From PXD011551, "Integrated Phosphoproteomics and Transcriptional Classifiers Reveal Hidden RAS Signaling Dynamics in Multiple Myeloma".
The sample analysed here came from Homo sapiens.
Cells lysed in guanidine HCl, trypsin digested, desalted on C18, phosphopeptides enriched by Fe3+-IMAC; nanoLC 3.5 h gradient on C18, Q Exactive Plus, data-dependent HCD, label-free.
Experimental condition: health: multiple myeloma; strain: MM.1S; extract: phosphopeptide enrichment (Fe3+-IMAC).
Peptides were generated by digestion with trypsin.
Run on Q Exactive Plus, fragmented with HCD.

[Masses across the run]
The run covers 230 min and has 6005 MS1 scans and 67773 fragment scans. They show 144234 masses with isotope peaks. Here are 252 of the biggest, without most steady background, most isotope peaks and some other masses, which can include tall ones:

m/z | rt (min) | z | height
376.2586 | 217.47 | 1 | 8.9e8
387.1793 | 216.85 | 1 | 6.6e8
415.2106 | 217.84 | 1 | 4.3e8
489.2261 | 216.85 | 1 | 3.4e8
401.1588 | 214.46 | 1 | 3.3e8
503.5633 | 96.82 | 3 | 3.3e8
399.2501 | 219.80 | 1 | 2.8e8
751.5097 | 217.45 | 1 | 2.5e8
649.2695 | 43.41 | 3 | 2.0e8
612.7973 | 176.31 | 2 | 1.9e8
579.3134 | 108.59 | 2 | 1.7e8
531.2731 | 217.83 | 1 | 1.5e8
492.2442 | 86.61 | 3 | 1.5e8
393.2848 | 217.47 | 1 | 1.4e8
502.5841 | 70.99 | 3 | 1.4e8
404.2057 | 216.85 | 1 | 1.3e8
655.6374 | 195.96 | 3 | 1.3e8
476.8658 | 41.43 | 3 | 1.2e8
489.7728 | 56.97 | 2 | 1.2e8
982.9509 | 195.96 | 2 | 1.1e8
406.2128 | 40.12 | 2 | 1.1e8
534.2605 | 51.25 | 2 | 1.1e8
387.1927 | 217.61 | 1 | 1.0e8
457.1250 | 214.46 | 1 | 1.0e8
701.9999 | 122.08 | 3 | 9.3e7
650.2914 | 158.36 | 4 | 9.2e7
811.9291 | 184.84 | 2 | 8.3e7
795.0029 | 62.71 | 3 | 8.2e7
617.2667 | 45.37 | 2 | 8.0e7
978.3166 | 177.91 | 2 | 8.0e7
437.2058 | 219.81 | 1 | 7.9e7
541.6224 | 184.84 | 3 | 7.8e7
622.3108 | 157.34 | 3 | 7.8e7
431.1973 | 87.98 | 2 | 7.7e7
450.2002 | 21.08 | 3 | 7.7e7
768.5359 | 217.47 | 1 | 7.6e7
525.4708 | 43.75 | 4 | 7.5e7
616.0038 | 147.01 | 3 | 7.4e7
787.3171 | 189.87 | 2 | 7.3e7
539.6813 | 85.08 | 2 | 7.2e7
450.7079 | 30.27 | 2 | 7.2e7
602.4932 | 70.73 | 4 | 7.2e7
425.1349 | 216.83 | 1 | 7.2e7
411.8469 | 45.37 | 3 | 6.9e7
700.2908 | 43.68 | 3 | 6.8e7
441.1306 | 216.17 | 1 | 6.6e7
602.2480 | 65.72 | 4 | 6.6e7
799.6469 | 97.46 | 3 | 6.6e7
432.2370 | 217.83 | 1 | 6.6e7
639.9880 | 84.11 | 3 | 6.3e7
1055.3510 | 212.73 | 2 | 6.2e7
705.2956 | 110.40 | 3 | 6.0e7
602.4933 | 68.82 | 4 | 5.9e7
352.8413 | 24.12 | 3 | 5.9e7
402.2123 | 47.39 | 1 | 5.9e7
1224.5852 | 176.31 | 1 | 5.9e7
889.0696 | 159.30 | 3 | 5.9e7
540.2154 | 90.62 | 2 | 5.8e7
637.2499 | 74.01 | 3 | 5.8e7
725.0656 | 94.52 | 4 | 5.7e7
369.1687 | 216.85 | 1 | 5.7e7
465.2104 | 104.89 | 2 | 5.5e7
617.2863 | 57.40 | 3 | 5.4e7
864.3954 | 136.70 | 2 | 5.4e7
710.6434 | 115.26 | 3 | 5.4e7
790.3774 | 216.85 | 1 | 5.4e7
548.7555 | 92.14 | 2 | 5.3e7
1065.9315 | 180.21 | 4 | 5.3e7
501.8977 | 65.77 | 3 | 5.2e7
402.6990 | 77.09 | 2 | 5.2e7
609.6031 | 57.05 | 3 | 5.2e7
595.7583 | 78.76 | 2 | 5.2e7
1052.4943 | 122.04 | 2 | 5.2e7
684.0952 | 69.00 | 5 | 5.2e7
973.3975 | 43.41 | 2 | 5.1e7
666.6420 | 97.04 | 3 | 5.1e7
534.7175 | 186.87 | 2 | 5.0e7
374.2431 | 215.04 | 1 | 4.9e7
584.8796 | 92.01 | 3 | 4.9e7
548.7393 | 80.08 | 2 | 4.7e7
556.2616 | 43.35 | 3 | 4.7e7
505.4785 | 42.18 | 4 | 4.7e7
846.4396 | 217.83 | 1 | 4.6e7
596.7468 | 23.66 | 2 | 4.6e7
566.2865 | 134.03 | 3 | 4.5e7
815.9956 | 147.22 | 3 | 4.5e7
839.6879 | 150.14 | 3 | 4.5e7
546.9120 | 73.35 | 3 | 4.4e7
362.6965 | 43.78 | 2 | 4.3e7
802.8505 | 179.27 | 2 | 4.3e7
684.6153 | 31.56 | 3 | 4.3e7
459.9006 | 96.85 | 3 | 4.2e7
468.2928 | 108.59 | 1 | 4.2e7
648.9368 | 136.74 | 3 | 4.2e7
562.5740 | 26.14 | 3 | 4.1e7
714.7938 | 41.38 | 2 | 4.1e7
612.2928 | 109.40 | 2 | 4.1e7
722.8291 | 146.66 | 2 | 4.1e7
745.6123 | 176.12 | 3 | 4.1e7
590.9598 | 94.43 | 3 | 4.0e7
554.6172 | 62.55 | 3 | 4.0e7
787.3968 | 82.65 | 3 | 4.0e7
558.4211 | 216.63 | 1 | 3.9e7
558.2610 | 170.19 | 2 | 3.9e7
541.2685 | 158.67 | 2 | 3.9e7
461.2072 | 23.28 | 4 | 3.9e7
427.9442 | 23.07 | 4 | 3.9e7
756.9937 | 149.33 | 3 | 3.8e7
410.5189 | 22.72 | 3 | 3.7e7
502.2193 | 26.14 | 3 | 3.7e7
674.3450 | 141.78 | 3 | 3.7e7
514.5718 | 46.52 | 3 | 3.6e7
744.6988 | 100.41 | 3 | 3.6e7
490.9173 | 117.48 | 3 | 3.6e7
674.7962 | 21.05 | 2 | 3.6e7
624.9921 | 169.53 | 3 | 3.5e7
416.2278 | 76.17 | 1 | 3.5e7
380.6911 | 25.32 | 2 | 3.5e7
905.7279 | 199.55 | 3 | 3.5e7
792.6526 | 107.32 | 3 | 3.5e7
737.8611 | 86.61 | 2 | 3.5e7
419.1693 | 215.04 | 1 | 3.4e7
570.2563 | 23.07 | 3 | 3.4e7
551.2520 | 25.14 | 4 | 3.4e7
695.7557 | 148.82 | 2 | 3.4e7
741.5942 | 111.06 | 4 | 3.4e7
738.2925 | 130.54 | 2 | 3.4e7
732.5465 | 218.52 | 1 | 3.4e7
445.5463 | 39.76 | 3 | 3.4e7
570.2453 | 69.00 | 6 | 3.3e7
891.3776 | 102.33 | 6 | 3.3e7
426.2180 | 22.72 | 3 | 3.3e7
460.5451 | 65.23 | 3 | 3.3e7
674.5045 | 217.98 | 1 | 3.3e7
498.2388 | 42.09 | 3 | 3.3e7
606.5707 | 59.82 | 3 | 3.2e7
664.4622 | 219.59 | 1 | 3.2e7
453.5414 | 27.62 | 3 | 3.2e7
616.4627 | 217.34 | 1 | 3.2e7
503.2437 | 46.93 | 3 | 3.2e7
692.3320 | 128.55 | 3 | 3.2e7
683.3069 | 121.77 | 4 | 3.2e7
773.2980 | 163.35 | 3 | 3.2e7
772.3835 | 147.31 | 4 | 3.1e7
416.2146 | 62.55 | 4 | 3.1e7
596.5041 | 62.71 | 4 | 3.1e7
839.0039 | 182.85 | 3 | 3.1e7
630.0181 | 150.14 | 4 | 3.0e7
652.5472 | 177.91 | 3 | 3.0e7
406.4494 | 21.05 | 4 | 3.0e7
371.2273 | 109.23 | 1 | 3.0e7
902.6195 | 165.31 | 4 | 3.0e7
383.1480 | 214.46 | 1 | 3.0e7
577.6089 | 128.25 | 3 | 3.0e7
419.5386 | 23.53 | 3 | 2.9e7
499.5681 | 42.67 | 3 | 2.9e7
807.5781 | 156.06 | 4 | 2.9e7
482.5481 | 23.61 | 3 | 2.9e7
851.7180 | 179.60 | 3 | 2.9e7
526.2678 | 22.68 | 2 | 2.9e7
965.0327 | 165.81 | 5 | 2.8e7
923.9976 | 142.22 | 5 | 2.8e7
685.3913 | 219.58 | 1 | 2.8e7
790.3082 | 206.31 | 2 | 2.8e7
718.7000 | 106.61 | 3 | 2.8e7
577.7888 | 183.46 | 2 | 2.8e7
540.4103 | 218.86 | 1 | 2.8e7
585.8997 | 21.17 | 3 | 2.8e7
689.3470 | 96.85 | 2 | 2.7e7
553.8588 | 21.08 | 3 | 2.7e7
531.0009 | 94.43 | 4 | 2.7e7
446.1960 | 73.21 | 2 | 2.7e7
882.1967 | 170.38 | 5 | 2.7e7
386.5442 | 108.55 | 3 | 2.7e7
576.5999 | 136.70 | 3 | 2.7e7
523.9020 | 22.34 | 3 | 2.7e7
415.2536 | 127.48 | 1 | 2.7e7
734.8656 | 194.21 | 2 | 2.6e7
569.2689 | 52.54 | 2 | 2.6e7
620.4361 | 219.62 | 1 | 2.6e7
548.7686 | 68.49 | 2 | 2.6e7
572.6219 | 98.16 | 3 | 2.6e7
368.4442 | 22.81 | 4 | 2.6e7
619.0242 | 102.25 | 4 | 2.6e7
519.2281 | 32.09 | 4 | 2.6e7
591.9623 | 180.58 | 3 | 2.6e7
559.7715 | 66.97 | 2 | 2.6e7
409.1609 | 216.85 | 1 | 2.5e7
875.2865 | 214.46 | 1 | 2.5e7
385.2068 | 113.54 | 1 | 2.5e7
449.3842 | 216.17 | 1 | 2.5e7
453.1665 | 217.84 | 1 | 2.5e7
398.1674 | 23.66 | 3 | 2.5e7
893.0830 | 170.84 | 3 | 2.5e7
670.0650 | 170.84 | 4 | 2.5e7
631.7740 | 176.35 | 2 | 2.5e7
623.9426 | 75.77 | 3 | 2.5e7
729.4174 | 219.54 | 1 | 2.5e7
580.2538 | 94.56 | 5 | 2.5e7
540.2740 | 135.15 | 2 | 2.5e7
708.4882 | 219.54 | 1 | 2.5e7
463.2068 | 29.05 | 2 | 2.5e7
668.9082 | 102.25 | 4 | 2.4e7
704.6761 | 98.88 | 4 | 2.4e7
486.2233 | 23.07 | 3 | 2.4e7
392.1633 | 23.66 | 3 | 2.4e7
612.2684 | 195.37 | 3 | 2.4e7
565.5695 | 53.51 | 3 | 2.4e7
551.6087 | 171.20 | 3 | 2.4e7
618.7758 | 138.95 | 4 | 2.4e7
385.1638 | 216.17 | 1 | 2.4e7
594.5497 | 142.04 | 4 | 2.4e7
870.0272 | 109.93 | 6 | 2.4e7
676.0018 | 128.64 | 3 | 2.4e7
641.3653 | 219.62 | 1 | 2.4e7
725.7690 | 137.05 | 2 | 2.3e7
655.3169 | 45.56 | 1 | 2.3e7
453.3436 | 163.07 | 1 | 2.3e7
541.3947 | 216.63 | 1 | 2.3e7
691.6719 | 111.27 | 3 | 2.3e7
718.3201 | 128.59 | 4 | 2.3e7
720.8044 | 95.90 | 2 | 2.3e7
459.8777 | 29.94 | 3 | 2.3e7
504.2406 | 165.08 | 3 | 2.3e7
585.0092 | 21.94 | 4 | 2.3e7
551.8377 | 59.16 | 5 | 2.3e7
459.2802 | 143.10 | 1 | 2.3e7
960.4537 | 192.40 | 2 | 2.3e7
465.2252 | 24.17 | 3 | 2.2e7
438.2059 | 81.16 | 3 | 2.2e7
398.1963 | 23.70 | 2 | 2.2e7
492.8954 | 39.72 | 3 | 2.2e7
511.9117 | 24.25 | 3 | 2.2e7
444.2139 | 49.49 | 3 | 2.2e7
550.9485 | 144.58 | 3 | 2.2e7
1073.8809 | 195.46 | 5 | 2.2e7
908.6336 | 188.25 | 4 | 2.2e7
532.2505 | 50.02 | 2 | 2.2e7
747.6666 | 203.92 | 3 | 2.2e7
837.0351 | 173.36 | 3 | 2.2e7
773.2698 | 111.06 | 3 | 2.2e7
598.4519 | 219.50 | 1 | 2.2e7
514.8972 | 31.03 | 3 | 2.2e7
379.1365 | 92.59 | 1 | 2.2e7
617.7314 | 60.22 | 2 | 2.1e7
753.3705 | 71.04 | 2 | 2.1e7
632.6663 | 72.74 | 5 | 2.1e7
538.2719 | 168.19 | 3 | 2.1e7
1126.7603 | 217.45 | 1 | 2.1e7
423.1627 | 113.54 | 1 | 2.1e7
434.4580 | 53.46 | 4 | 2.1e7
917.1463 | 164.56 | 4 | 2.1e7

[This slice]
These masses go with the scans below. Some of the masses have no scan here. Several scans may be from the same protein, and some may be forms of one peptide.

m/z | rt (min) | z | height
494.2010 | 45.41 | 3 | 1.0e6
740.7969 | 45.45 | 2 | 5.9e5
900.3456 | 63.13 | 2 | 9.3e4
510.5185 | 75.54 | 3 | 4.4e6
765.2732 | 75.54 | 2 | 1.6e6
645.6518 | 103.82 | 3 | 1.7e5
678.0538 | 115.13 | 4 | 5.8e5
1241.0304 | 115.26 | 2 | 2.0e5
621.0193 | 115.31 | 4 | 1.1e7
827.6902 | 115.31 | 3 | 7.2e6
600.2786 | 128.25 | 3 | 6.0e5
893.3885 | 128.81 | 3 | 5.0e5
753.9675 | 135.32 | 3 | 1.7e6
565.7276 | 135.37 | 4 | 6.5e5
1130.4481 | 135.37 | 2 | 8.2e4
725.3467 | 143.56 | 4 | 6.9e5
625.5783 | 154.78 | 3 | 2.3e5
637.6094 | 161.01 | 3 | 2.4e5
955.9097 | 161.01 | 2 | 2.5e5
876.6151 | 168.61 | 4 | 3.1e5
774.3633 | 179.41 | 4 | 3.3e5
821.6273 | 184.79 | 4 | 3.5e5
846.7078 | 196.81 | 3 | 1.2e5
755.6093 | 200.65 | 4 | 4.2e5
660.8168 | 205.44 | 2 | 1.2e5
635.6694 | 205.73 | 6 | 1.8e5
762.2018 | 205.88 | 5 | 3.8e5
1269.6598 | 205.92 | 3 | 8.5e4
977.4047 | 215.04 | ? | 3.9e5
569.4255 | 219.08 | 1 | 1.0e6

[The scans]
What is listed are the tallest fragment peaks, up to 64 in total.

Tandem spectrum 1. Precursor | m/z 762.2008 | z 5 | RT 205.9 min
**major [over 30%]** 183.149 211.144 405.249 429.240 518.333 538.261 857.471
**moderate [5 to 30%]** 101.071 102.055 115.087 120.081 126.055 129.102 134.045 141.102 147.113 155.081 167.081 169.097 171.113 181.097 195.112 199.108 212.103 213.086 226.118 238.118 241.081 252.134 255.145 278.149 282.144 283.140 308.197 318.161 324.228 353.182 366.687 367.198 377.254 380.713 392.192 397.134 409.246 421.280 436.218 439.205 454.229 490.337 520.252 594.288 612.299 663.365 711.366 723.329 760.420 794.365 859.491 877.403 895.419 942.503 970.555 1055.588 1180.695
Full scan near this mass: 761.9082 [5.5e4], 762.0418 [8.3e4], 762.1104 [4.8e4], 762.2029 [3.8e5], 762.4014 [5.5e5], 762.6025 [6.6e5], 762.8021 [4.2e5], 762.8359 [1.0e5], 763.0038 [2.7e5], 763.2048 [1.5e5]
Peptide call: AS[Phospho]PATQPPPLLPPSATGPDATVGGPAPTPLLPPSATASVK
Confidence in the match: moderate
Other contenders: ASPAT[Phospho]QPPPLLPPSATGPDATVGGPAPTPLLPPSATASVK, very weak
Protein: KH domain-containing, RNA-binding, signal transduction-associated protein 1 (KHDRBS1, Q07666)
Fragment assignments for the leading candidate:
y9	857.47
y9²⁺	429.24
internal-PPPLL	518.33
internal-PPPL	405.25
b6-H3PO4	538.26
y8	760.42
internal-GPA	226.12
internal-GGP	212.10
y8²⁺	380.71
internal-PLL	324.23
internal-GGPA	283.14
internal-PPSAT	454.23
y1-H2O	129.10
internal-PPLL	421.28
y12	1180.70
internal-PPSA	353.18
internal-PPL	308.20
y10	970.56
b3-H3PO4	238.12
y7	663.37
internal-PTPL	409.25
b11-H3PO4	1055.59
y1	147.11
internal-PPS	282.14
internal-PAPT	367.20
b10-H3PO4	942.50
immonium Q	101.07

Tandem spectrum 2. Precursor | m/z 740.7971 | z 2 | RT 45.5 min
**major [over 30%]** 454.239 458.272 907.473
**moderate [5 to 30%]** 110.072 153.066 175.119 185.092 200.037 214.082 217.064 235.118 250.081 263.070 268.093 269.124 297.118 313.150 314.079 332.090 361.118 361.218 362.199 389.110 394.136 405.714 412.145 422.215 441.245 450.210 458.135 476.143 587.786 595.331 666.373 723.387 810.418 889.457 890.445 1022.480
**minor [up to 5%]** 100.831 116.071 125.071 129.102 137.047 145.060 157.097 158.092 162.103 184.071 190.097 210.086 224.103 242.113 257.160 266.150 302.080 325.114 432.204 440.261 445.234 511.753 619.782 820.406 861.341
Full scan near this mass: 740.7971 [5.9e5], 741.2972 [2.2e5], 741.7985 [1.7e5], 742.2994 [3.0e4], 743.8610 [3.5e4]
Peptide call: SGS[Phospho]M[Oxidation]DPSGAHPSVR
Confidence in the match: very strong
Other contenders: none in contention
Protein: KH domain-containing, RNA-binding, signal transduction-associated protein 1 (KHDRBS1, Q07666)
Fragment assignments:
y4	458.27
y9	907.47
y9²⁺	454.24
y1	175.12
y5	595.33
b3-H3PO4	214.08
y7	723.39
b5-H3PO4	476.14
internal-PSGAH	450.21
y8	810.42
y4-NH3	441.25
immonium H	110.07
y6	666.37
y9-NH3	890.45
y3	361.22
b4-H3PO4	361.12
internal-PS	185.09
y8²⁺	405.71
internal-PSGA	313.15
internal-M[Oxidation]D	263.07
internal-HP	235.12
y9-H2O	889.46
y7²⁺	362.20
y12-H3PO4²⁺	619.78
internal-PSG	242.11
y9-H2O²⁺	445.23
internal-PS-CO	157.10
y10²⁺	511.75
y4-H2O	440.26
y2-NH3	257.16
b2	145.06
y1-NH3	158.09
internal-PSG-H2O	224.10

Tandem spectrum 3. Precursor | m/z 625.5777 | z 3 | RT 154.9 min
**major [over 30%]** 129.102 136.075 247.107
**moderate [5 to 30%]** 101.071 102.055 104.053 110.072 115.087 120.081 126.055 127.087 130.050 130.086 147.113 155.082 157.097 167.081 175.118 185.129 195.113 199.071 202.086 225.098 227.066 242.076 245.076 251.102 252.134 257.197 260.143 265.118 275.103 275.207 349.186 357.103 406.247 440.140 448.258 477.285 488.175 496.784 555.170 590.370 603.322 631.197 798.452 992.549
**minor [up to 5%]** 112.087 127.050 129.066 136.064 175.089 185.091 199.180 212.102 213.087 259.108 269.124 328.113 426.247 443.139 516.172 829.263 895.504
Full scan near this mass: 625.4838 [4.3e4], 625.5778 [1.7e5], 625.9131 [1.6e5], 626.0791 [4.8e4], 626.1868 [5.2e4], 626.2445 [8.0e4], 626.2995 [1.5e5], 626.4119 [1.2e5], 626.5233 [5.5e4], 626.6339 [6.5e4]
Peptide call: EYDS[Phospho]GDT[Phospho]DEIIAMKK
Confidence in the match: moderate
Other contenders: EY[Phospho]DS[Phospho]GDTDEIIAMKK, very weak; EY[Phospho]DSGDT[Phospho]DEIIAMKK, very weak
Protein: Nucleolar protein 8 (NOL8, Q76FK4)
Fragment assignments for the leading candidate:
y1-H2O	129.10
immonium Y	136.08
a1	102.06
y4	477.29
y2	275.21
a2	265.12
y5	590.37
y1	147.11
y1-NH3	130.09
y3	406.25
immonium M	104.05
y2-H2O	257.20
b2-H2O	275.10
y3-NH3²⁺	195.11

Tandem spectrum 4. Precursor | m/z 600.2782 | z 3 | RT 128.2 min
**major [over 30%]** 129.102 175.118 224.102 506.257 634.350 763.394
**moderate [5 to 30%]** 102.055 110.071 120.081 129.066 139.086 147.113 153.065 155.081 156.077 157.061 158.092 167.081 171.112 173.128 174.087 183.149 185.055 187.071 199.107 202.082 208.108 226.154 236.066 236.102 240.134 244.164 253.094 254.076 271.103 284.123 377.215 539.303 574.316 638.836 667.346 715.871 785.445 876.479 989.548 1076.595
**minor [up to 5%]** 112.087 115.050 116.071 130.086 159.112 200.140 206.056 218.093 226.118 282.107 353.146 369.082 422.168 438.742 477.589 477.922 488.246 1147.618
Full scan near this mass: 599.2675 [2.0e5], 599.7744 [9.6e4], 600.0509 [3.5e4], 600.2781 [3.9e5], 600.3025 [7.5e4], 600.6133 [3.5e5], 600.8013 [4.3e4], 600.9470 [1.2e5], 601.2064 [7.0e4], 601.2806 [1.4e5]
Peptide call: NSS[Phospho]PGEASLLEKETTR
Confidence in the match: very strong
Other contenders: none in contention
Protein: Nucleolar protein 8 (NOL8, Q76FK4)
Fragment assignments:
y1	175.12
y6	763.39
y5	634.35
y4	506.26
y7	876.48
y3	377.22
internal-PG	155.08
immonium E	102.06
internal-PGE	284.12
b3-H3PO4	271.10
y9	1076.60
b2-NH3	185.06
b2	202.08
a2	174.09
y11²⁺	638.84
y10²⁺	574.32
y12²⁺	667.35
y13²⁺	715.87
y8	989.55
y1-NH3	158.09
internal-GE	187.07
y10	1147.62
immonium R-NH3	112.09
y13³⁺ 13C	477.92
y4-H2O	488.25
y13³⁺	477.59
b3	369.08
y7²⁺	438.74

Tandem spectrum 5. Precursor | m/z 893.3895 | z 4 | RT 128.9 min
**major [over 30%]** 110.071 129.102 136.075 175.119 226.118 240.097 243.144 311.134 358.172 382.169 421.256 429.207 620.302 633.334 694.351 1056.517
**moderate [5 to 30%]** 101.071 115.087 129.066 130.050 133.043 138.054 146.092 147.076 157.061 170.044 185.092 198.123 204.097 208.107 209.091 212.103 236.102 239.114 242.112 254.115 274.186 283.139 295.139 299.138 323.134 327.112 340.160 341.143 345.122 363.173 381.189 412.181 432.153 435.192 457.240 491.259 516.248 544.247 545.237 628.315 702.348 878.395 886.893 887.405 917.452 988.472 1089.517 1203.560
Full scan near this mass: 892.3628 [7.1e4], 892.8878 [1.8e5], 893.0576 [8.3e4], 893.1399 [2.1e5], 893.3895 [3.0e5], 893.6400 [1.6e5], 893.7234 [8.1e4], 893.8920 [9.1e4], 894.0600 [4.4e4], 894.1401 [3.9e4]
Peptide call: NKDVYPSC[Carbamidomethyl]SSTTASTVGNSSSHNTASQS[Phospho]PDFVR with an M+2 precursor
Confidence in the match: moderate
Other contenders: NKDVYPSC[Carbamidomethyl]SSTTASTVGNSSSHNTAS[Phospho]QSPDFVR with an M+2 precursor, very weak
Protein: F-box only protein 38 (FBXO38, Q6PIJ6)
Fragment assignments for the leading candidate:
y5	633.33
immonium Y	136.08
b2-NH3	226.12
y1	175.12
y3	421.26
b5	620.30
immonium H	110.07
b2	243.14
b3	358.17
internal-PS	185.09
y8-H3PO4	917.45
b4	457.24
b17²⁺	878.40
internal-PSC[Carbamidomethyl]-H2O	327.11
immonium Q	101.07
immonium C(cam)	133.04
b3-NH3	341.14
b3-H2O	340.16
y17-H3PO4²⁺	886.89
internal-PSC[Carbamidomethyl]	345.12
y2	274.19
internal-PSC[Carbamidomethyl]S	432.15

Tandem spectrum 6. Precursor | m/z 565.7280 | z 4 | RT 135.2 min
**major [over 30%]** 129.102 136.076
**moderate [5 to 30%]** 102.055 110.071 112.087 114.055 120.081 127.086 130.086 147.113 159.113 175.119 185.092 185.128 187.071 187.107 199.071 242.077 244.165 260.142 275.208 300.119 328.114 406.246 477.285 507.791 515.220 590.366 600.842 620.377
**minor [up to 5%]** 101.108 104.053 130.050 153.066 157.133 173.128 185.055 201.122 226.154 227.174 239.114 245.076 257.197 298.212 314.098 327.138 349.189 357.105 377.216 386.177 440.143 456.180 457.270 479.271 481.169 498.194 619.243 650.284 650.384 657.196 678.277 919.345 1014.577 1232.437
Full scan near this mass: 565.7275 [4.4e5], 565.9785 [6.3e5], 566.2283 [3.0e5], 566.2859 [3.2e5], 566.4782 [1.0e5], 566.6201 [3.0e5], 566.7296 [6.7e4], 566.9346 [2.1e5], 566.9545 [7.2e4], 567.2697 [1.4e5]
Peptide call: NDREYDS[Phospho]GDT[Phospho]DEIIAMKK
Confidence in the match: strong
Other contenders: NDREY[Phospho]DS[Phospho]GDTDEIIAMKK, very weak
Protein: Nucleolar protein 8 (NOL8, Q76FK4)
Fragment assignments for the leading candidate:
y1-H2O	129.10
immonium Y	136.08
y4	477.29
y2	275.21
y1	147.11
immonium E	102.06
y1-NH3	130.09
y5	590.37
y3	406.25
b4	515.22
immonium R-NH3	112.09
a5	650.28
b5	678.28
b3	386.18
y2-H2O	257.20
b4-NH3	498.19
internal-IIA	298.21
b8-H3PO4	919.35
immonium M	104.05
immonium K	101.11

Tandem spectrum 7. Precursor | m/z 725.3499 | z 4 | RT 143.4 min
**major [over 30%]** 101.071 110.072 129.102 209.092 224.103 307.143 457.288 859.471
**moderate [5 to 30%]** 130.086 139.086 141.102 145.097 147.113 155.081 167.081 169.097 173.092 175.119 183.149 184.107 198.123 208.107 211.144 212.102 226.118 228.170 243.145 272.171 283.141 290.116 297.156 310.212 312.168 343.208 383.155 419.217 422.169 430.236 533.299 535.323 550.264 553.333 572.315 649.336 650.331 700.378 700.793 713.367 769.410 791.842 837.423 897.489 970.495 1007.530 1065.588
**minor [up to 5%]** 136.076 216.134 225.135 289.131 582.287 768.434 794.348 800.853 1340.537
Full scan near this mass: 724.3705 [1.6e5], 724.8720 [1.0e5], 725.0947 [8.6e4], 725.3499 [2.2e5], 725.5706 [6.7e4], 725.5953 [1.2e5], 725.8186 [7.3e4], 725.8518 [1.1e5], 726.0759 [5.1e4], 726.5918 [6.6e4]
Peptide call: NKS[Phospho]TSSAMSGSHQDLSVIQPIVKDC[Carbamidomethyl]K with an M+1 precursor
Confidence in the match: strong
Other contenders: none in contention
Protein: Rab-3A-interacting protein (RAB3IP, Q96QF0)
Fragment assignments:
y1-H2O	129.10
y2	307.14
immonium H	110.07
y7	859.47
immonium Q	101.07
b2-NH3	226.12
y4	550.26
y5	649.34
b2	243.15
y3	422.17
internal-PIV	310.21
y1	147.11
b14-H3PO4²⁺	700.79
internal-PIVKD	553.33
b3-H3PO4	312.17
y8-NH3	970.50
y2-NH3	290.12
y1-NH3	130.09
y7²⁺	430.24
internal-PIVKDC[Carbamidomethyl]	713.37
y2-H2O	289.13
b2-H2O	225.14
b16-H3PO4²⁺	800.85

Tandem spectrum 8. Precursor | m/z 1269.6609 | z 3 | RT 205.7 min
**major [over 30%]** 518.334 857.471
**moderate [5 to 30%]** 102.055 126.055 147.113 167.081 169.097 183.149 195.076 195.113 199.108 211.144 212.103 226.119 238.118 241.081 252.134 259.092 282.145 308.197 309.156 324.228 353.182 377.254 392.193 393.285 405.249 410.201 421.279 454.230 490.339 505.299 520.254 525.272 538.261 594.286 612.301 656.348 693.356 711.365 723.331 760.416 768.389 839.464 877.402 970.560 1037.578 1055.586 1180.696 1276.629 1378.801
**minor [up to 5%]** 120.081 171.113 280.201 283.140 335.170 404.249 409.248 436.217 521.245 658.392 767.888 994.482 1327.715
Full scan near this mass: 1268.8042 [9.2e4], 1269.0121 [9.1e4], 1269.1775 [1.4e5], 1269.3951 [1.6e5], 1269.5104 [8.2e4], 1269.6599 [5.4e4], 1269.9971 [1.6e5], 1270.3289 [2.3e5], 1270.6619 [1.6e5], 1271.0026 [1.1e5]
Peptide call: AS[Phospho]PATQPPPLLPPSATGPDATVGGPAPTPLLPPSATASVK
Confidence in the match: moderate
Other contenders: ASPAT[Phospho]QPPPLLPPSATGPDATVGGPAPTPLLPPSATASVK, very weak
Protein: KH domain-containing, RNA-binding, signal transduction-associated protein 1 (KHDRBS1, Q07666)
Fragment assignments for the leading candidate:
y9	857.47
internal-PPPLL	518.33
internal-PPPL	405.25
b6-H3PO4	538.26
internal-PPLL	421.28
y12	1180.70
internal-PPSAT	454.23
internal-PPSA	353.18
internal-PPL	308.20
y8	760.42
internal-GPA	226.12
internal-PLL	324.23
y10	970.56
y9-H2O	839.46
b11-H3PO4	1055.59
b3-H3PO4	238.12
internal-GGP	212.10
internal-PPSATA	525.27
b4-H3PO4	309.16
y5	505.30
internal-PPS	282.15
b5-H3PO4	410.20
y14	1378.80
y1	147.11
y29²⁺	1327.72
y4	404.25
internal-GGPA	283.14
internal-PTPL	409.25

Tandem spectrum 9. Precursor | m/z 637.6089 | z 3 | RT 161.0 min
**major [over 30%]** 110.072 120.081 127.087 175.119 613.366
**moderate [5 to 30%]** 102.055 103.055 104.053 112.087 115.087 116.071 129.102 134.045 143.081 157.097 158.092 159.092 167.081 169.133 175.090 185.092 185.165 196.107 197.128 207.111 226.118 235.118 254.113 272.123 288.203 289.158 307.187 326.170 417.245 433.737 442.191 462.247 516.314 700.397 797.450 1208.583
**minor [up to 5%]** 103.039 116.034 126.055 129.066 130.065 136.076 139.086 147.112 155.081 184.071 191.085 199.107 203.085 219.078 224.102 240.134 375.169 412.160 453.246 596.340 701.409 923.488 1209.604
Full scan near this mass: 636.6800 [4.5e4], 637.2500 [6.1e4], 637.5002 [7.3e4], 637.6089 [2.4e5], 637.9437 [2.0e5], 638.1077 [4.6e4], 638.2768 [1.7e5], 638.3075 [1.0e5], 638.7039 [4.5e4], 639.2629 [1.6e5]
Peptide call: AMPSSMGGGGGGS[Phospho]PSPVELR
Confidence in the match: very strong
Other contenders: none in contention
Protein: Histone deacetylase 5 (HDAC5, Q9UQL6)
Fragment assignments:
y5	613.37
y1	175.12
y2	288.20
a2	175.09
internal-PSS-H2O	254.11
y6	700.40
internal-PSS	272.12
y5²⁺	307.19
y3	417.25
y7	797.45
y4	516.31
immonium M	104.05
y1-NH3	158.09
internal-PVE	326.17
immonium R-NH3	112.09
immonium E	102.06
y8-H3PO4²⁺	433.74
y9-H3PO4²⁺	462.25
y5-NH3	596.34
y9-H3PO4	923.49
b2	203.09

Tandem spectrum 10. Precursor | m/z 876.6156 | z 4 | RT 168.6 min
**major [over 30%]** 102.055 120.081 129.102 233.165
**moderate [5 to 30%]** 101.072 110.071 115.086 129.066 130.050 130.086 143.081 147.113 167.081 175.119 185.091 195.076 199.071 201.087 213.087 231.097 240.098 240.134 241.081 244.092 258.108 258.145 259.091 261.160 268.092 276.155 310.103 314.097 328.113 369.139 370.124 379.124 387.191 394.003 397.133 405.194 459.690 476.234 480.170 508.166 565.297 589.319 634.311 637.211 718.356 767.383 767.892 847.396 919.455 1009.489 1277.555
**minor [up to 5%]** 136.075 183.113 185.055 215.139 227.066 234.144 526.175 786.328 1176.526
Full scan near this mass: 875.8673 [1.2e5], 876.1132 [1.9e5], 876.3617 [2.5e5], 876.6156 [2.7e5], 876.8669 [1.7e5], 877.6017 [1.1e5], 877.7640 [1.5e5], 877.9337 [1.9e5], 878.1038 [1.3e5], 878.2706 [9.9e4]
Peptide call: FLET[Phospho]DS[Phospho]EEEQEEVNEKKTAEEEELAEEK with an M+2 precursor
Confidence in the match: strong
Other contenders: none in contention
Protein: Nucleolar protein 8 (NOL8, Q76FK4)
Fragment assignments:
immonium F	120.08
a2	233.17
y1-H2O	129.10
immonium E	102.06
internal-EE-H2O	241.08
y1	147.11
y2-H2O	258.15
internal-EE	259.09
b2	261.16
y1-NH3	130.09
y2	276.16
y4	476.23
y3-H2O	387.19
internal-EQ-H2O	240.10
y5	589.32
immonium Q	101.07
internal-AE	201.09
y11	1277.56
y7	847.40
internal-NE	244.09
internal-EE-CO	231.10
internal-EQ	258.11
y13²⁺	767.38
y6	718.36
y3	405.19
y10	1176.53

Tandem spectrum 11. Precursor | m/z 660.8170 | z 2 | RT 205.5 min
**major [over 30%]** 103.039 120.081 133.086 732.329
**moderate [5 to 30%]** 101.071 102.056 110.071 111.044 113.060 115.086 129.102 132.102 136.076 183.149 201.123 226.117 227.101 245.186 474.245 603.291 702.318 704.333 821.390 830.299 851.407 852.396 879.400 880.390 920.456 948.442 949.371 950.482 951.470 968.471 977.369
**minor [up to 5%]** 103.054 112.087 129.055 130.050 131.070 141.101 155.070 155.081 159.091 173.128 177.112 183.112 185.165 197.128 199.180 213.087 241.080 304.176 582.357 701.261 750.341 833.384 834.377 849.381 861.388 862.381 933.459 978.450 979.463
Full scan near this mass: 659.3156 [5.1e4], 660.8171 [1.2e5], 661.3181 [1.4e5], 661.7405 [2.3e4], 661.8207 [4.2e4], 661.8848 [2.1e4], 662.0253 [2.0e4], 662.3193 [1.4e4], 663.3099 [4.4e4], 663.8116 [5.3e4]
Peptide call: RFS[Phospho]TEEFVLL
Confidence in the match: moderate
Other contenders: RFST[Phospho]EEFVLL, very weak
Protein: Cysteine protease ATG4C (ATG4C, Q96DT6)
Fragment assignments for the leading candidate:
immonium F	120.08
b6-H3PO4	732.33
y2	245.19
b4-H3PO4	474.25
b7-H3PO4	879.40
b6	830.30
immonium E	102.06
y1	132.10
b7	977.37
b5-H3PO4	603.29
a7	949.37
b2	304.18
immonium R-NH3	112.09
b8-H3PO4	978.45
b5	701.26

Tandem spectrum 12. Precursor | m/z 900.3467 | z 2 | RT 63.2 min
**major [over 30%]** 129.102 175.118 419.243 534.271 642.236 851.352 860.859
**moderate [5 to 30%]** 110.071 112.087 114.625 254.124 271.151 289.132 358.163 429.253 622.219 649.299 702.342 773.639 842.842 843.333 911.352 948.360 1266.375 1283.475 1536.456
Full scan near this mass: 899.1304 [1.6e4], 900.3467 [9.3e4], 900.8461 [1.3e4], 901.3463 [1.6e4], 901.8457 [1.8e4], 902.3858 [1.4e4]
Peptide call: NRVS[Phospho]C[Carbamidomethyl]HDSDDDIMR
Confidence in the match: strong
Other contenders: none in contention
Protein: Nucleolar protein 8 (NOL8, Q76FK4)
Fragment assignments:
y7	851.35
y1	175.12
b11-H3PO4²⁺	642.24
y3	419.24
y4	534.27
y13²⁺	843.33
b2-NH3	254.12
y5	649.30
b11-H3PO4	1283.48
immonium H	110.07
immonium R-NH3	112.09
y2-NH3	289.13
b2	271.15
y8-H2O	948.36

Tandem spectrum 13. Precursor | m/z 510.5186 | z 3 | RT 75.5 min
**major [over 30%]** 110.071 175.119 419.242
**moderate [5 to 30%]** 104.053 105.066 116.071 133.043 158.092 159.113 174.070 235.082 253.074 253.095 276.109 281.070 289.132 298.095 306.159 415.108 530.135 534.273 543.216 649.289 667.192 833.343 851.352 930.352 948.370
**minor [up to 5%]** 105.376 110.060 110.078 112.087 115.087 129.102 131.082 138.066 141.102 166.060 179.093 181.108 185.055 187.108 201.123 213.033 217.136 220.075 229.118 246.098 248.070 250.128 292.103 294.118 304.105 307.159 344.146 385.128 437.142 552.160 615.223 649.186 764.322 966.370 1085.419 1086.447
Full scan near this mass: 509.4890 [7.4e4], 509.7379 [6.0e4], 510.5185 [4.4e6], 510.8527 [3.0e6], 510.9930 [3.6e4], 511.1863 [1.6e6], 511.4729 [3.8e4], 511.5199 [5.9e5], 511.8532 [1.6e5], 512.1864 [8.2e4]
Against scan 12, the neutral mass is about 270.14 Da lighter. Recurring here: that scan's y1, y3, y4 and y5.
Peptide call: VSC[Carbamidomethyl]HDS[Phospho]DDDIMR
Confidence in the match: strong
Other contenders: none in contention
Protein: Nucleolar protein 8 (NOL8, Q76FK4)
Fragment assignments:
immonium H	110.07
y1	175.12
y3	419.24
internal-HD	253.10
y8-H3PO4	948.37
y4	534.27
y2-NH3	289.13
y2	306.16
y5	649.29
internal-C[Carbamidomethyl]H	298.10
y1-NH3	158.09
y7-H3PO4	833.34
y9-H3PO4²⁺	543.22
a2	159.11
immonium M	104.05
immonium C(cam)	133.04
immonium R-NH3	112.09
internal-SC[Carbamidomethyl]H	385.13
y6	764.32
y9-H3PO4	1085.42
internal-DI-CO	201.12
internal-SC[Carbamidomethyl]	248.07
internal-SC[Carbamidomethyl]-CO	220.08
internal-DDI	344.15
internal-DI	229.12
b2	187.11

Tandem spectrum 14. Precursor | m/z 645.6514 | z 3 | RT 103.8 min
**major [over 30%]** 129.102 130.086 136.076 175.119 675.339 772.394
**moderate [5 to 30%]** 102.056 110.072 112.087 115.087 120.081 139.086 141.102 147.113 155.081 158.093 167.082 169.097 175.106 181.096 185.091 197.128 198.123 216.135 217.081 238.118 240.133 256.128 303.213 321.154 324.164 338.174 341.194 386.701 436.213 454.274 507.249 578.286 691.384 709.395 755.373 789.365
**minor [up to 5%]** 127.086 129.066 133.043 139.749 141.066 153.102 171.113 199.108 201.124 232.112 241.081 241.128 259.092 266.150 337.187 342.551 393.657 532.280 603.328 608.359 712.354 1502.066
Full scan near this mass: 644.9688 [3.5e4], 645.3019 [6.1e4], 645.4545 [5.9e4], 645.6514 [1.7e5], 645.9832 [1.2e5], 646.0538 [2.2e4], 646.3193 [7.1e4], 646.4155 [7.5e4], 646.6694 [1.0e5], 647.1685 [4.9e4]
Peptide call: TRT[Phospho]LPGTPGTTPPAASSSR
Confidence in the match: moderate
Other contenders: T[Phospho]RTLPGTPGTTPPAASSSR, very weak
Protein: Dystrophia myotonica WD repeat-containing protein (DMWD, Q09019)
Fragment assignments for the leading candidate:
y8	772.39
y1	175.12
y7	675.34
y8²⁺	386.70
b4-H3PO4	454.27
internal-PGT-H2O	238.12
y7²⁺	338.17
b3-H3PO4	341.19
y6	578.29
y5	507.25
b7-H2O	789.37
internal-PAA	240.13
y4	436.21
y1-NH3	158.09
internal-PGT	256.13
y8-NH3	755.37
immonium R-NH3	112.09
b7-H3PO4	709.40
internal-PPA	266.15
b2-NH3	241.13
internal-PPAA	337.19

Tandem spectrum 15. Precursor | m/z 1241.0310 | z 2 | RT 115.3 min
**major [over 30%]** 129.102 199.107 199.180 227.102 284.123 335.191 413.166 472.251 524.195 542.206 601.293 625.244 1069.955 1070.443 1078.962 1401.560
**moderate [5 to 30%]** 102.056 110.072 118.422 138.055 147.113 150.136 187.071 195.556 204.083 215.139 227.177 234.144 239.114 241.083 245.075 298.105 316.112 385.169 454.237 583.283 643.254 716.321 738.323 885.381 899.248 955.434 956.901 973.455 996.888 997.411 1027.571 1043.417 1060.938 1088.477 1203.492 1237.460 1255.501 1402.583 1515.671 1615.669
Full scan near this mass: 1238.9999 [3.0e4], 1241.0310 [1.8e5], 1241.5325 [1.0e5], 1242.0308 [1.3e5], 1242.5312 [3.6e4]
Peptide call: LLPEGEETLES[Phospho]DDEKDEHTSK
Confidence in the match: strong
Other contenders: LLPEGEET[Phospho]LESDDEKDEHTSK, very weak
Protein: UPF0690 protein C1orf52 (C1orf52, Q8N6N3)
Fragment assignments for the leading candidate:
y19-H3PO4²⁺	1078.96
internal-PEGE	413.17
a2	199.18
y1-H2O	129.10
internal-PEGEE	542.21
internal-PEG	284.12
y4	472.25
y5	601.29
y3	335.19
y8	973.46
immonium H	110.07
internal-EGE	316.11
y4-H2O	454.24
internal-PEGEET	643.25
y6	716.32
y5-H2O	583.28
y9	1088.48
b17-NH3²⁺	996.89
b2	227.18
y1	147.11
internal-EGE-H2O	298.11
y2	234.14
immonium E	102.06

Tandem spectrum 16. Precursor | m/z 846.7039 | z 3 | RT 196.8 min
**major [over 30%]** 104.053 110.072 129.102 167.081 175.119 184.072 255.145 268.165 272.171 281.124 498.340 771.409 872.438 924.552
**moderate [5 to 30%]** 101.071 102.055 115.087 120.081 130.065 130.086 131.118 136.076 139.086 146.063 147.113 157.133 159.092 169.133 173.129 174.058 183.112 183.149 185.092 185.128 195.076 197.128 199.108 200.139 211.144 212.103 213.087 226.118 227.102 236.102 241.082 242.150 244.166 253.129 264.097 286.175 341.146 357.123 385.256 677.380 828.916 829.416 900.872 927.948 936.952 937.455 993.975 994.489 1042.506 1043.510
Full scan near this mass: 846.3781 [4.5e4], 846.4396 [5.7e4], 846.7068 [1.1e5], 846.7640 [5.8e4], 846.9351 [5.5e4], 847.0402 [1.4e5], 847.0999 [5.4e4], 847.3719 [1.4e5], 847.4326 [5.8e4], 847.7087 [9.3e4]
Peptide call: [Acetyl]-MNS[Phospho]PNESDGMSGREPSLEILPR
Confidence in the match: very strong
Other contenders: none in contention
Protein: Histone deacetylase 5 (HDAC5, Q9UQL6)
Fragment assignments:
y14²⁺	771.41
y2-NH3	255.15
y8	924.55
y1	175.12
y2	272.17
immonium M	104.05
y4	498.34
y16²⁺	872.44
a1	146.06
immonium E	102.06
y17²⁺ 13C	937.46
b3-H3PO4	357.12
y19²⁺	1042.51
y12²⁺	677.38
internal-PNE	341.15
b1	174.06
y15²⁺ 13C	829.42
y17²⁺	936.95
y17-H2O²⁺	927.95
y18²⁺	993.98
y15²⁺	828.92
y3	385.26

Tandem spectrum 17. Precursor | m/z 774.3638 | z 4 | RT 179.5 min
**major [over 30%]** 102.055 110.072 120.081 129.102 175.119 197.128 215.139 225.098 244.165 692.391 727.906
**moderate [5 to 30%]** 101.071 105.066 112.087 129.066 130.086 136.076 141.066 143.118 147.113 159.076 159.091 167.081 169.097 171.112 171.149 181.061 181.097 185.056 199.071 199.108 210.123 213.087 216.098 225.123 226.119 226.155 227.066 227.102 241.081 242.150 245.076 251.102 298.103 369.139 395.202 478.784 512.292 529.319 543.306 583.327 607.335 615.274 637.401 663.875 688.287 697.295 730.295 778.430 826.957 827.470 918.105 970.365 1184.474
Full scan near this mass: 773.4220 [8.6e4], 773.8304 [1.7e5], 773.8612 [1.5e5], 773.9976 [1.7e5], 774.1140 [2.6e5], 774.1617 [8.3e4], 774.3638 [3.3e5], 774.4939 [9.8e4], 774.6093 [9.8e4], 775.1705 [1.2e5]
Peptide call: ELDDDERDVDAS[Phospho]PTAGLQEAATLAPTRR with an M+2 precursor
Confidence in the match: strong
Other contenders: none in contention
Protein: Piezo-type mechanosensitive ion channel component 1 (PIEZO1, Q92508)
Fragment assignments:
a2	215.14
y1	175.12
y13²⁺	692.39
y14²⁺	727.91
a1	102.06
y15²⁺	778.43
y9²⁺	478.78
immonium Q	101.07
y16²⁺	826.96
y11²⁺	607.34
b10-H2O	1184.47
b2-H2O	225.12
y4-NH3	512.29
b8-H2O	970.37
y4	529.32
y12²⁺	663.88
internal-AGL	242.15
immonium R-NH3	112.09
y5-NH3	583.33
y10²⁺	543.31

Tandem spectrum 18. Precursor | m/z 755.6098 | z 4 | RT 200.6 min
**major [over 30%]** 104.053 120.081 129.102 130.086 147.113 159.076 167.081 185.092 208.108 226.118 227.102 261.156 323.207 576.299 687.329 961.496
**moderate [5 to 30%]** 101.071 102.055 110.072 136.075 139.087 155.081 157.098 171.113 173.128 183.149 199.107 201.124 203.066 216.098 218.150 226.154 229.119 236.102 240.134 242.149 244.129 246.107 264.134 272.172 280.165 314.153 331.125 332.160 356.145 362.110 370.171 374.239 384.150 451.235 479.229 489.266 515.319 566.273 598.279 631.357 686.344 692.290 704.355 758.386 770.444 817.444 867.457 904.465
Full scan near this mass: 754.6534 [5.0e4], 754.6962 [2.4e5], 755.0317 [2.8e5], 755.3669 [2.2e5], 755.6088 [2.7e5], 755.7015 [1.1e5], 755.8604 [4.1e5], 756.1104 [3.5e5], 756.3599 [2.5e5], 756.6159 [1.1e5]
Peptide call: TGSSS[Phospho]PPGGPPKPGSQLDSMLGSLQSDLNK
Confidence in the match: weak
Other contenders: TGSSSPPGGPPKPGSQLDS[Phospho]MLGSLQSDLNK, very weak; TGSS[Phospho]SPPGGPPKPGSQLDSMLGSLQSDLNK, very weak; TGSSSPPGGPPKPGS[Phospho]QLDSMLGSLQSDLNK, very weak
Protein: Paxillin (PXN, P49023)
Fragment assignments for the leading candidate:
y1-H2O	129.10
y2	261.16
immonium M	104.05
y1	147.11
y5	576.30
y9	961.50
internal-PPK	323.21
y6-NH3	687.33
b2	159.08
y1-NH3	130.09
immonium Q	101.07
y3	374.24
y6	704.36
internal-PGSQLD	598.28
internal-PGSQ	370.17
y2-NH3	244.13
internal-S[Phospho]PP	362.11
y4	489.27
b3	246.11
y6-H2O	686.34
internal-QSD	331.13
y8	904.47
y7	817.44

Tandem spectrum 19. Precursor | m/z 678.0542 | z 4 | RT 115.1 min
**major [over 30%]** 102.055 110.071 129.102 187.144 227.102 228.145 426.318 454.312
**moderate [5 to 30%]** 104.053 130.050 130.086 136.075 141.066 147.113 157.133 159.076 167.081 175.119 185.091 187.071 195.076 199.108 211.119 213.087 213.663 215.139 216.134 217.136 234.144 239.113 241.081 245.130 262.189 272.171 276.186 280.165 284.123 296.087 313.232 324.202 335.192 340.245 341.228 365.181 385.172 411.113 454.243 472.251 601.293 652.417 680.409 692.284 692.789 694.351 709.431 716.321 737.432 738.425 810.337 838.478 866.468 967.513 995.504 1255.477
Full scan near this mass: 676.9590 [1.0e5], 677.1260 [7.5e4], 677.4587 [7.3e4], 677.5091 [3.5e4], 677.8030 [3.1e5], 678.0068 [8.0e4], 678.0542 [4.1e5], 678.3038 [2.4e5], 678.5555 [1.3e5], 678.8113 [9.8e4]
Peptide call: ARLLPEGEETLES[Phospho]DDEKDEHTSK with an M+1 precursor
Confidence in the match: weak
Other contenders: ARLLPEGEET[Phospho]LESDDEKDEHTSK with an M+1 precursor, weak
Protein: UPF0690 protein C1orf52 (C1orf52, Q8N6N3)
Fragment assignments for the leading candidate:
b4	454.31
y1-H2O	129.10
immonium E	102.06
a4	426.32
immonium H	110.07
b2	228.15
b2-NH3	211.12
y1	147.11
b6	680.41
y3	335.19
b7	737.43
y2	234.14
b8	866.47
y1-NH3	130.09
b3	341.23
a6	652.42
b3-NH3	324.20
y4	472.25
a8	838.48
a3	313.23
y4-H2O	454.24
internal-PEG	284.12
y2-H2O	216.13
y6	716.32
y5	601.29
a7	709.43
a9	967.51
b9	995.50
b5²⁺	276.19

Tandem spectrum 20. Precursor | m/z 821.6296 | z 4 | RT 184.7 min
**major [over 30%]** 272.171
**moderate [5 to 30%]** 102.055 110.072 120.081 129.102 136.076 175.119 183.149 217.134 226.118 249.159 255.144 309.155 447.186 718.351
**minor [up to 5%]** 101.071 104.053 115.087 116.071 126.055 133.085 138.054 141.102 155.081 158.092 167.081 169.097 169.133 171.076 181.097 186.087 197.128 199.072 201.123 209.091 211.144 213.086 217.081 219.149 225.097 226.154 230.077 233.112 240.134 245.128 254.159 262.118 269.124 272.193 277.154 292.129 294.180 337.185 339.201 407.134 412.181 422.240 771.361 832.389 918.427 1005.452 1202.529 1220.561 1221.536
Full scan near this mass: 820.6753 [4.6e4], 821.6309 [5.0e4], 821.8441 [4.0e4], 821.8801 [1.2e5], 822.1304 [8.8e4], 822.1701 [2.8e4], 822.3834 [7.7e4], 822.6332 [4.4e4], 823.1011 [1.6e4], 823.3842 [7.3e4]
Peptide call: GSLSTTSHFSSQPQT[Phospho]PIQGTSELNPFSDPR
Confidence in the match: weak
Other contenders: GSLSTTSHFSSQPQTPIQGTS[Phospho]ELNPFSDPR, very weak; GSLSTTSHFSSQPQTPIQGT[Phospho]SELNPFSDPR, very weak
Protein: Runt-related transcription factor 3 (RUNX3, Q13761)
Fragment assignments for the leading candidate:
y2	272.17
y1	175.12
immonium F	120.08
y6	718.35
internal-PI-CO	183.15
internal-PFSD	447.19
internal-PF-CO	217.13
internal-QP	226.12
immonium H	110.07
y2-NH3	255.14
immonium E	102.06
b12	1220.56
immonium Q	101.07
internal-SE-H2O	199.07
internal-SL	201.12
internal-SE	217.08
b3-H2O	240.13
internal-PIQ	339.20
internal-PI	211.14
y7	832.39
y2-H2O	254.16
b9	918.43
y1-NH3	158.09
internal-PF	245.13
internal-SH	225.10
b12-H2O	1202.53
internal-PQT[Phospho]	407.13
internal-DP	213.09
b8	771.36
internal-QG	186.09
b10	1005.45

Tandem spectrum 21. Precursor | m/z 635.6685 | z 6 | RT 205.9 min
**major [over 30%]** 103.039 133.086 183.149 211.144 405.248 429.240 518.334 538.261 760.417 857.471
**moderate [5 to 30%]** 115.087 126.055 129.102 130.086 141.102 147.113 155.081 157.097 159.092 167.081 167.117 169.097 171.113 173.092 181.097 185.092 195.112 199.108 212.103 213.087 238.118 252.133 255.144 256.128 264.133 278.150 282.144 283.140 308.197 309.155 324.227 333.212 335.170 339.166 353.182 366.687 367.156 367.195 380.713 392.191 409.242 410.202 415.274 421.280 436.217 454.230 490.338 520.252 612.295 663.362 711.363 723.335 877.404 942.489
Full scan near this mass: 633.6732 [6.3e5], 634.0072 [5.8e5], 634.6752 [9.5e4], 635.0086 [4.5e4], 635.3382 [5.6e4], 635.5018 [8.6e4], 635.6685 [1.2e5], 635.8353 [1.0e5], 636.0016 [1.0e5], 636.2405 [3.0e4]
Peptide call: AS[Phospho]PATQPPPLLPPSATGPDATVGGPAPTPLLPPSATASVK with an M+2 precursor
Confidence in the match: moderate
Other contenders: ASPAT[Phospho]QPPPLLPPSATGPDATVGGPAPTPLLPPSATASVK with an M+2 precursor, very weak
Protein: KH domain-containing, RNA-binding, signal transduction-associated protein 1 (KHDRBS1, Q07666)
Fragment assignments for the leading candidate:
y9²⁺	429.24
y9	857.47
b6-H3PO4	538.26
internal-PPPLL	518.33
y8	760.42
internal-PPPL	405.25
y8²⁺	380.71
y1-H2O	129.10
y1	147.11
internal-GGP	212.10
b3-H3PO4	238.12
y7	663.36
internal-PLL	324.23
internal-PPSA	353.18
internal-GGPA	283.14
y1-NH3	130.09
internal-PPL	308.20
internal-PPSAT	454.23
b4-H3PO4	309.16
internal-PTPL	409.24
internal-PSA	256.13
internal-PPLL	421.28
y3	333.21
internal-PPS	282.14
internal-PAPT	367.20
internal-PPS-H2O	264.13
b5-H3PO4	410.20

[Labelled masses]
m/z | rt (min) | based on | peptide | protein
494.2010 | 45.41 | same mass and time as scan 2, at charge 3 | SGS[Phospho]M[Oxidation]DPSGAHPSVR | KHDRBS1
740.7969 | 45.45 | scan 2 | SGS[Phospho]M[Oxidation]DPSGAHPSVR | KHDRBS1
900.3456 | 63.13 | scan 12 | NRVS[Phospho]C[Carbamidomethyl]HDSDDDIMR | NOL8
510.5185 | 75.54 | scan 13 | VSC[Carbamidomethyl]HDS[Phospho]DDDIMR | NOL8
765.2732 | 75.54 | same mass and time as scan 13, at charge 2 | VSC[Carbamidomethyl]HDS[Phospho]DDDIMR | NOL8
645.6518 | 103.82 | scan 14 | TRT[Phospho]LPGTPGTTPPAASSSR (site uncertain) | DMWD
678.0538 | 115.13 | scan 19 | ARLLPEGEETLES[Phospho]DDEKDEHTSK with an M+1 precursor (site uncertain) | C1orf52
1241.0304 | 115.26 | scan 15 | LLPEGEETLES[Phospho]DDEKDEHTSK (site uncertain) | C1orf52
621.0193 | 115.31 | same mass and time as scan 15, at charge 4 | LLPEGEETLES[Phospho]DDEKDEHTSK (site uncertain) | C1orf52
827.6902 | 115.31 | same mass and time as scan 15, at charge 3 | LLPEGEETLES[Phospho]DDEKDEHTSK (site uncertain) | C1orf52
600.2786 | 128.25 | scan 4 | NSS[Phospho]PGEASLLEKETTR | NOL8
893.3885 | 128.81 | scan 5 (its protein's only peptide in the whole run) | NKDVYPSC[Carbamidomethyl]SSTTASTVGNSSSHNTASQS[Phospho]PDFVR with an M+2 precursor (site uncertain) | FBXO38 (rests on one peptide)
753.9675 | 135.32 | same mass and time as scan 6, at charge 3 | NDREYDS[Phospho]GDT[Phospho]DEIIAMKK (site uncertain) | NOL8
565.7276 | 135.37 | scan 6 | NDREYDS[Phospho]GDT[Phospho]DEIIAMKK (site uncertain) | NOL8
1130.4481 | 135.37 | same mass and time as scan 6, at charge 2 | NDREYDS[Phospho]GDT[Phospho]DEIIAMKK (site uncertain) | NOL8
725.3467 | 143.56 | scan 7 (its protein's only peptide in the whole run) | NKS[Phospho]TSSAMSGSHQDLSVIQPIVKDC[Carbamidomethyl]K with an M+1 precursor | RAB3IP (rests on one peptide)
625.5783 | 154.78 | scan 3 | EYDS[Phospho]GDT[Phospho]DEIIAMKK (site uncertain) | NOL8
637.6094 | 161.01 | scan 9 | AMPSSMGGGGGGS[Phospho]PSPVELR | HDAC5
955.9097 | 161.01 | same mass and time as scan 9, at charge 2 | AMPSSMGGGGGGS[Phospho]PSPVELR | HDAC5
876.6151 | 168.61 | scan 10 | FLET[Phospho]DS[Phospho]EEEQEEVNEKKTAEEEELAEEK with an M+2 precursor | NOL8
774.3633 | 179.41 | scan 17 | ELDDDERDVDAS[Phospho]PTAGLQEAATLAPTRR with an M+2 precursor | PIEZO1
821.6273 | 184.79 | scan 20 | GSLSTTSHFSSQPQT[Phospho]PIQGTSELNPFSDPR (site uncertain) | RUNX3
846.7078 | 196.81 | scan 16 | [Acetyl]-MNS[Phospho]PNESDGMSGREPSLEILPR | HDAC5
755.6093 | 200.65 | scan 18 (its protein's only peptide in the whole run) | TGSSS[Phospho]PPGGPPKPGSQLDSMLGSLQSDLNK (site uncertain) | PXN (rests on one peptide)
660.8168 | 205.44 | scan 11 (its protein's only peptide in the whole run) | RFS[Phospho]TEEFVLL (site uncertain) | ATG4C (rests on one peptide)
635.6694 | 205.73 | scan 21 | AS[Phospho]PATQPPPLLPPSATGPDATVGGPAPTPLLPPSATASVK with an M+2 precursor (site uncertain) | KHDRBS1
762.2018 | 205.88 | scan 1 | AS[Phospho]PATQPPPLLPPSATGPDATVGGPAPTPLLPPSATASVK (site uncertain) | KHDRBS1
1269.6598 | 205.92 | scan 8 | AS[Phospho]PATQPPPLLPPSATGPDATVGGPAPTPLLPPSATASVK (site uncertain) | KHDRBS1
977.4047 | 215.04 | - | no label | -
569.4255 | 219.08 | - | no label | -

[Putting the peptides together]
- Scans 1, 2, 8 and 21: 2 peptides of KH domain-containing, RNA-binding, signal transduction-associated protein 1 (KHDRBS1, Q07666). These scans cover residues 18-31 and 57-96 of its 443 residues.
- Scans 3, 4, 6, 10, 12 and 13: 6 peptides of Nucleolar protein 8 (NOL8, Q76FK4). These scans cover residues 358-389, 885-912 and 1097-1112 of its 1167 residues.
- Scans 9 and 16: 2 peptides of Histone deacetylase 5 (HDAC5, Q9UQL6). These scans cover residues 1-22 and 41-60 of its 1122 residues.
- Scans 15 and 19: 2 peptides of UPF0690 protein C1orf52 (C1orf52, Q8N6N3). These scans cover residues 146-168 of its 182 residues.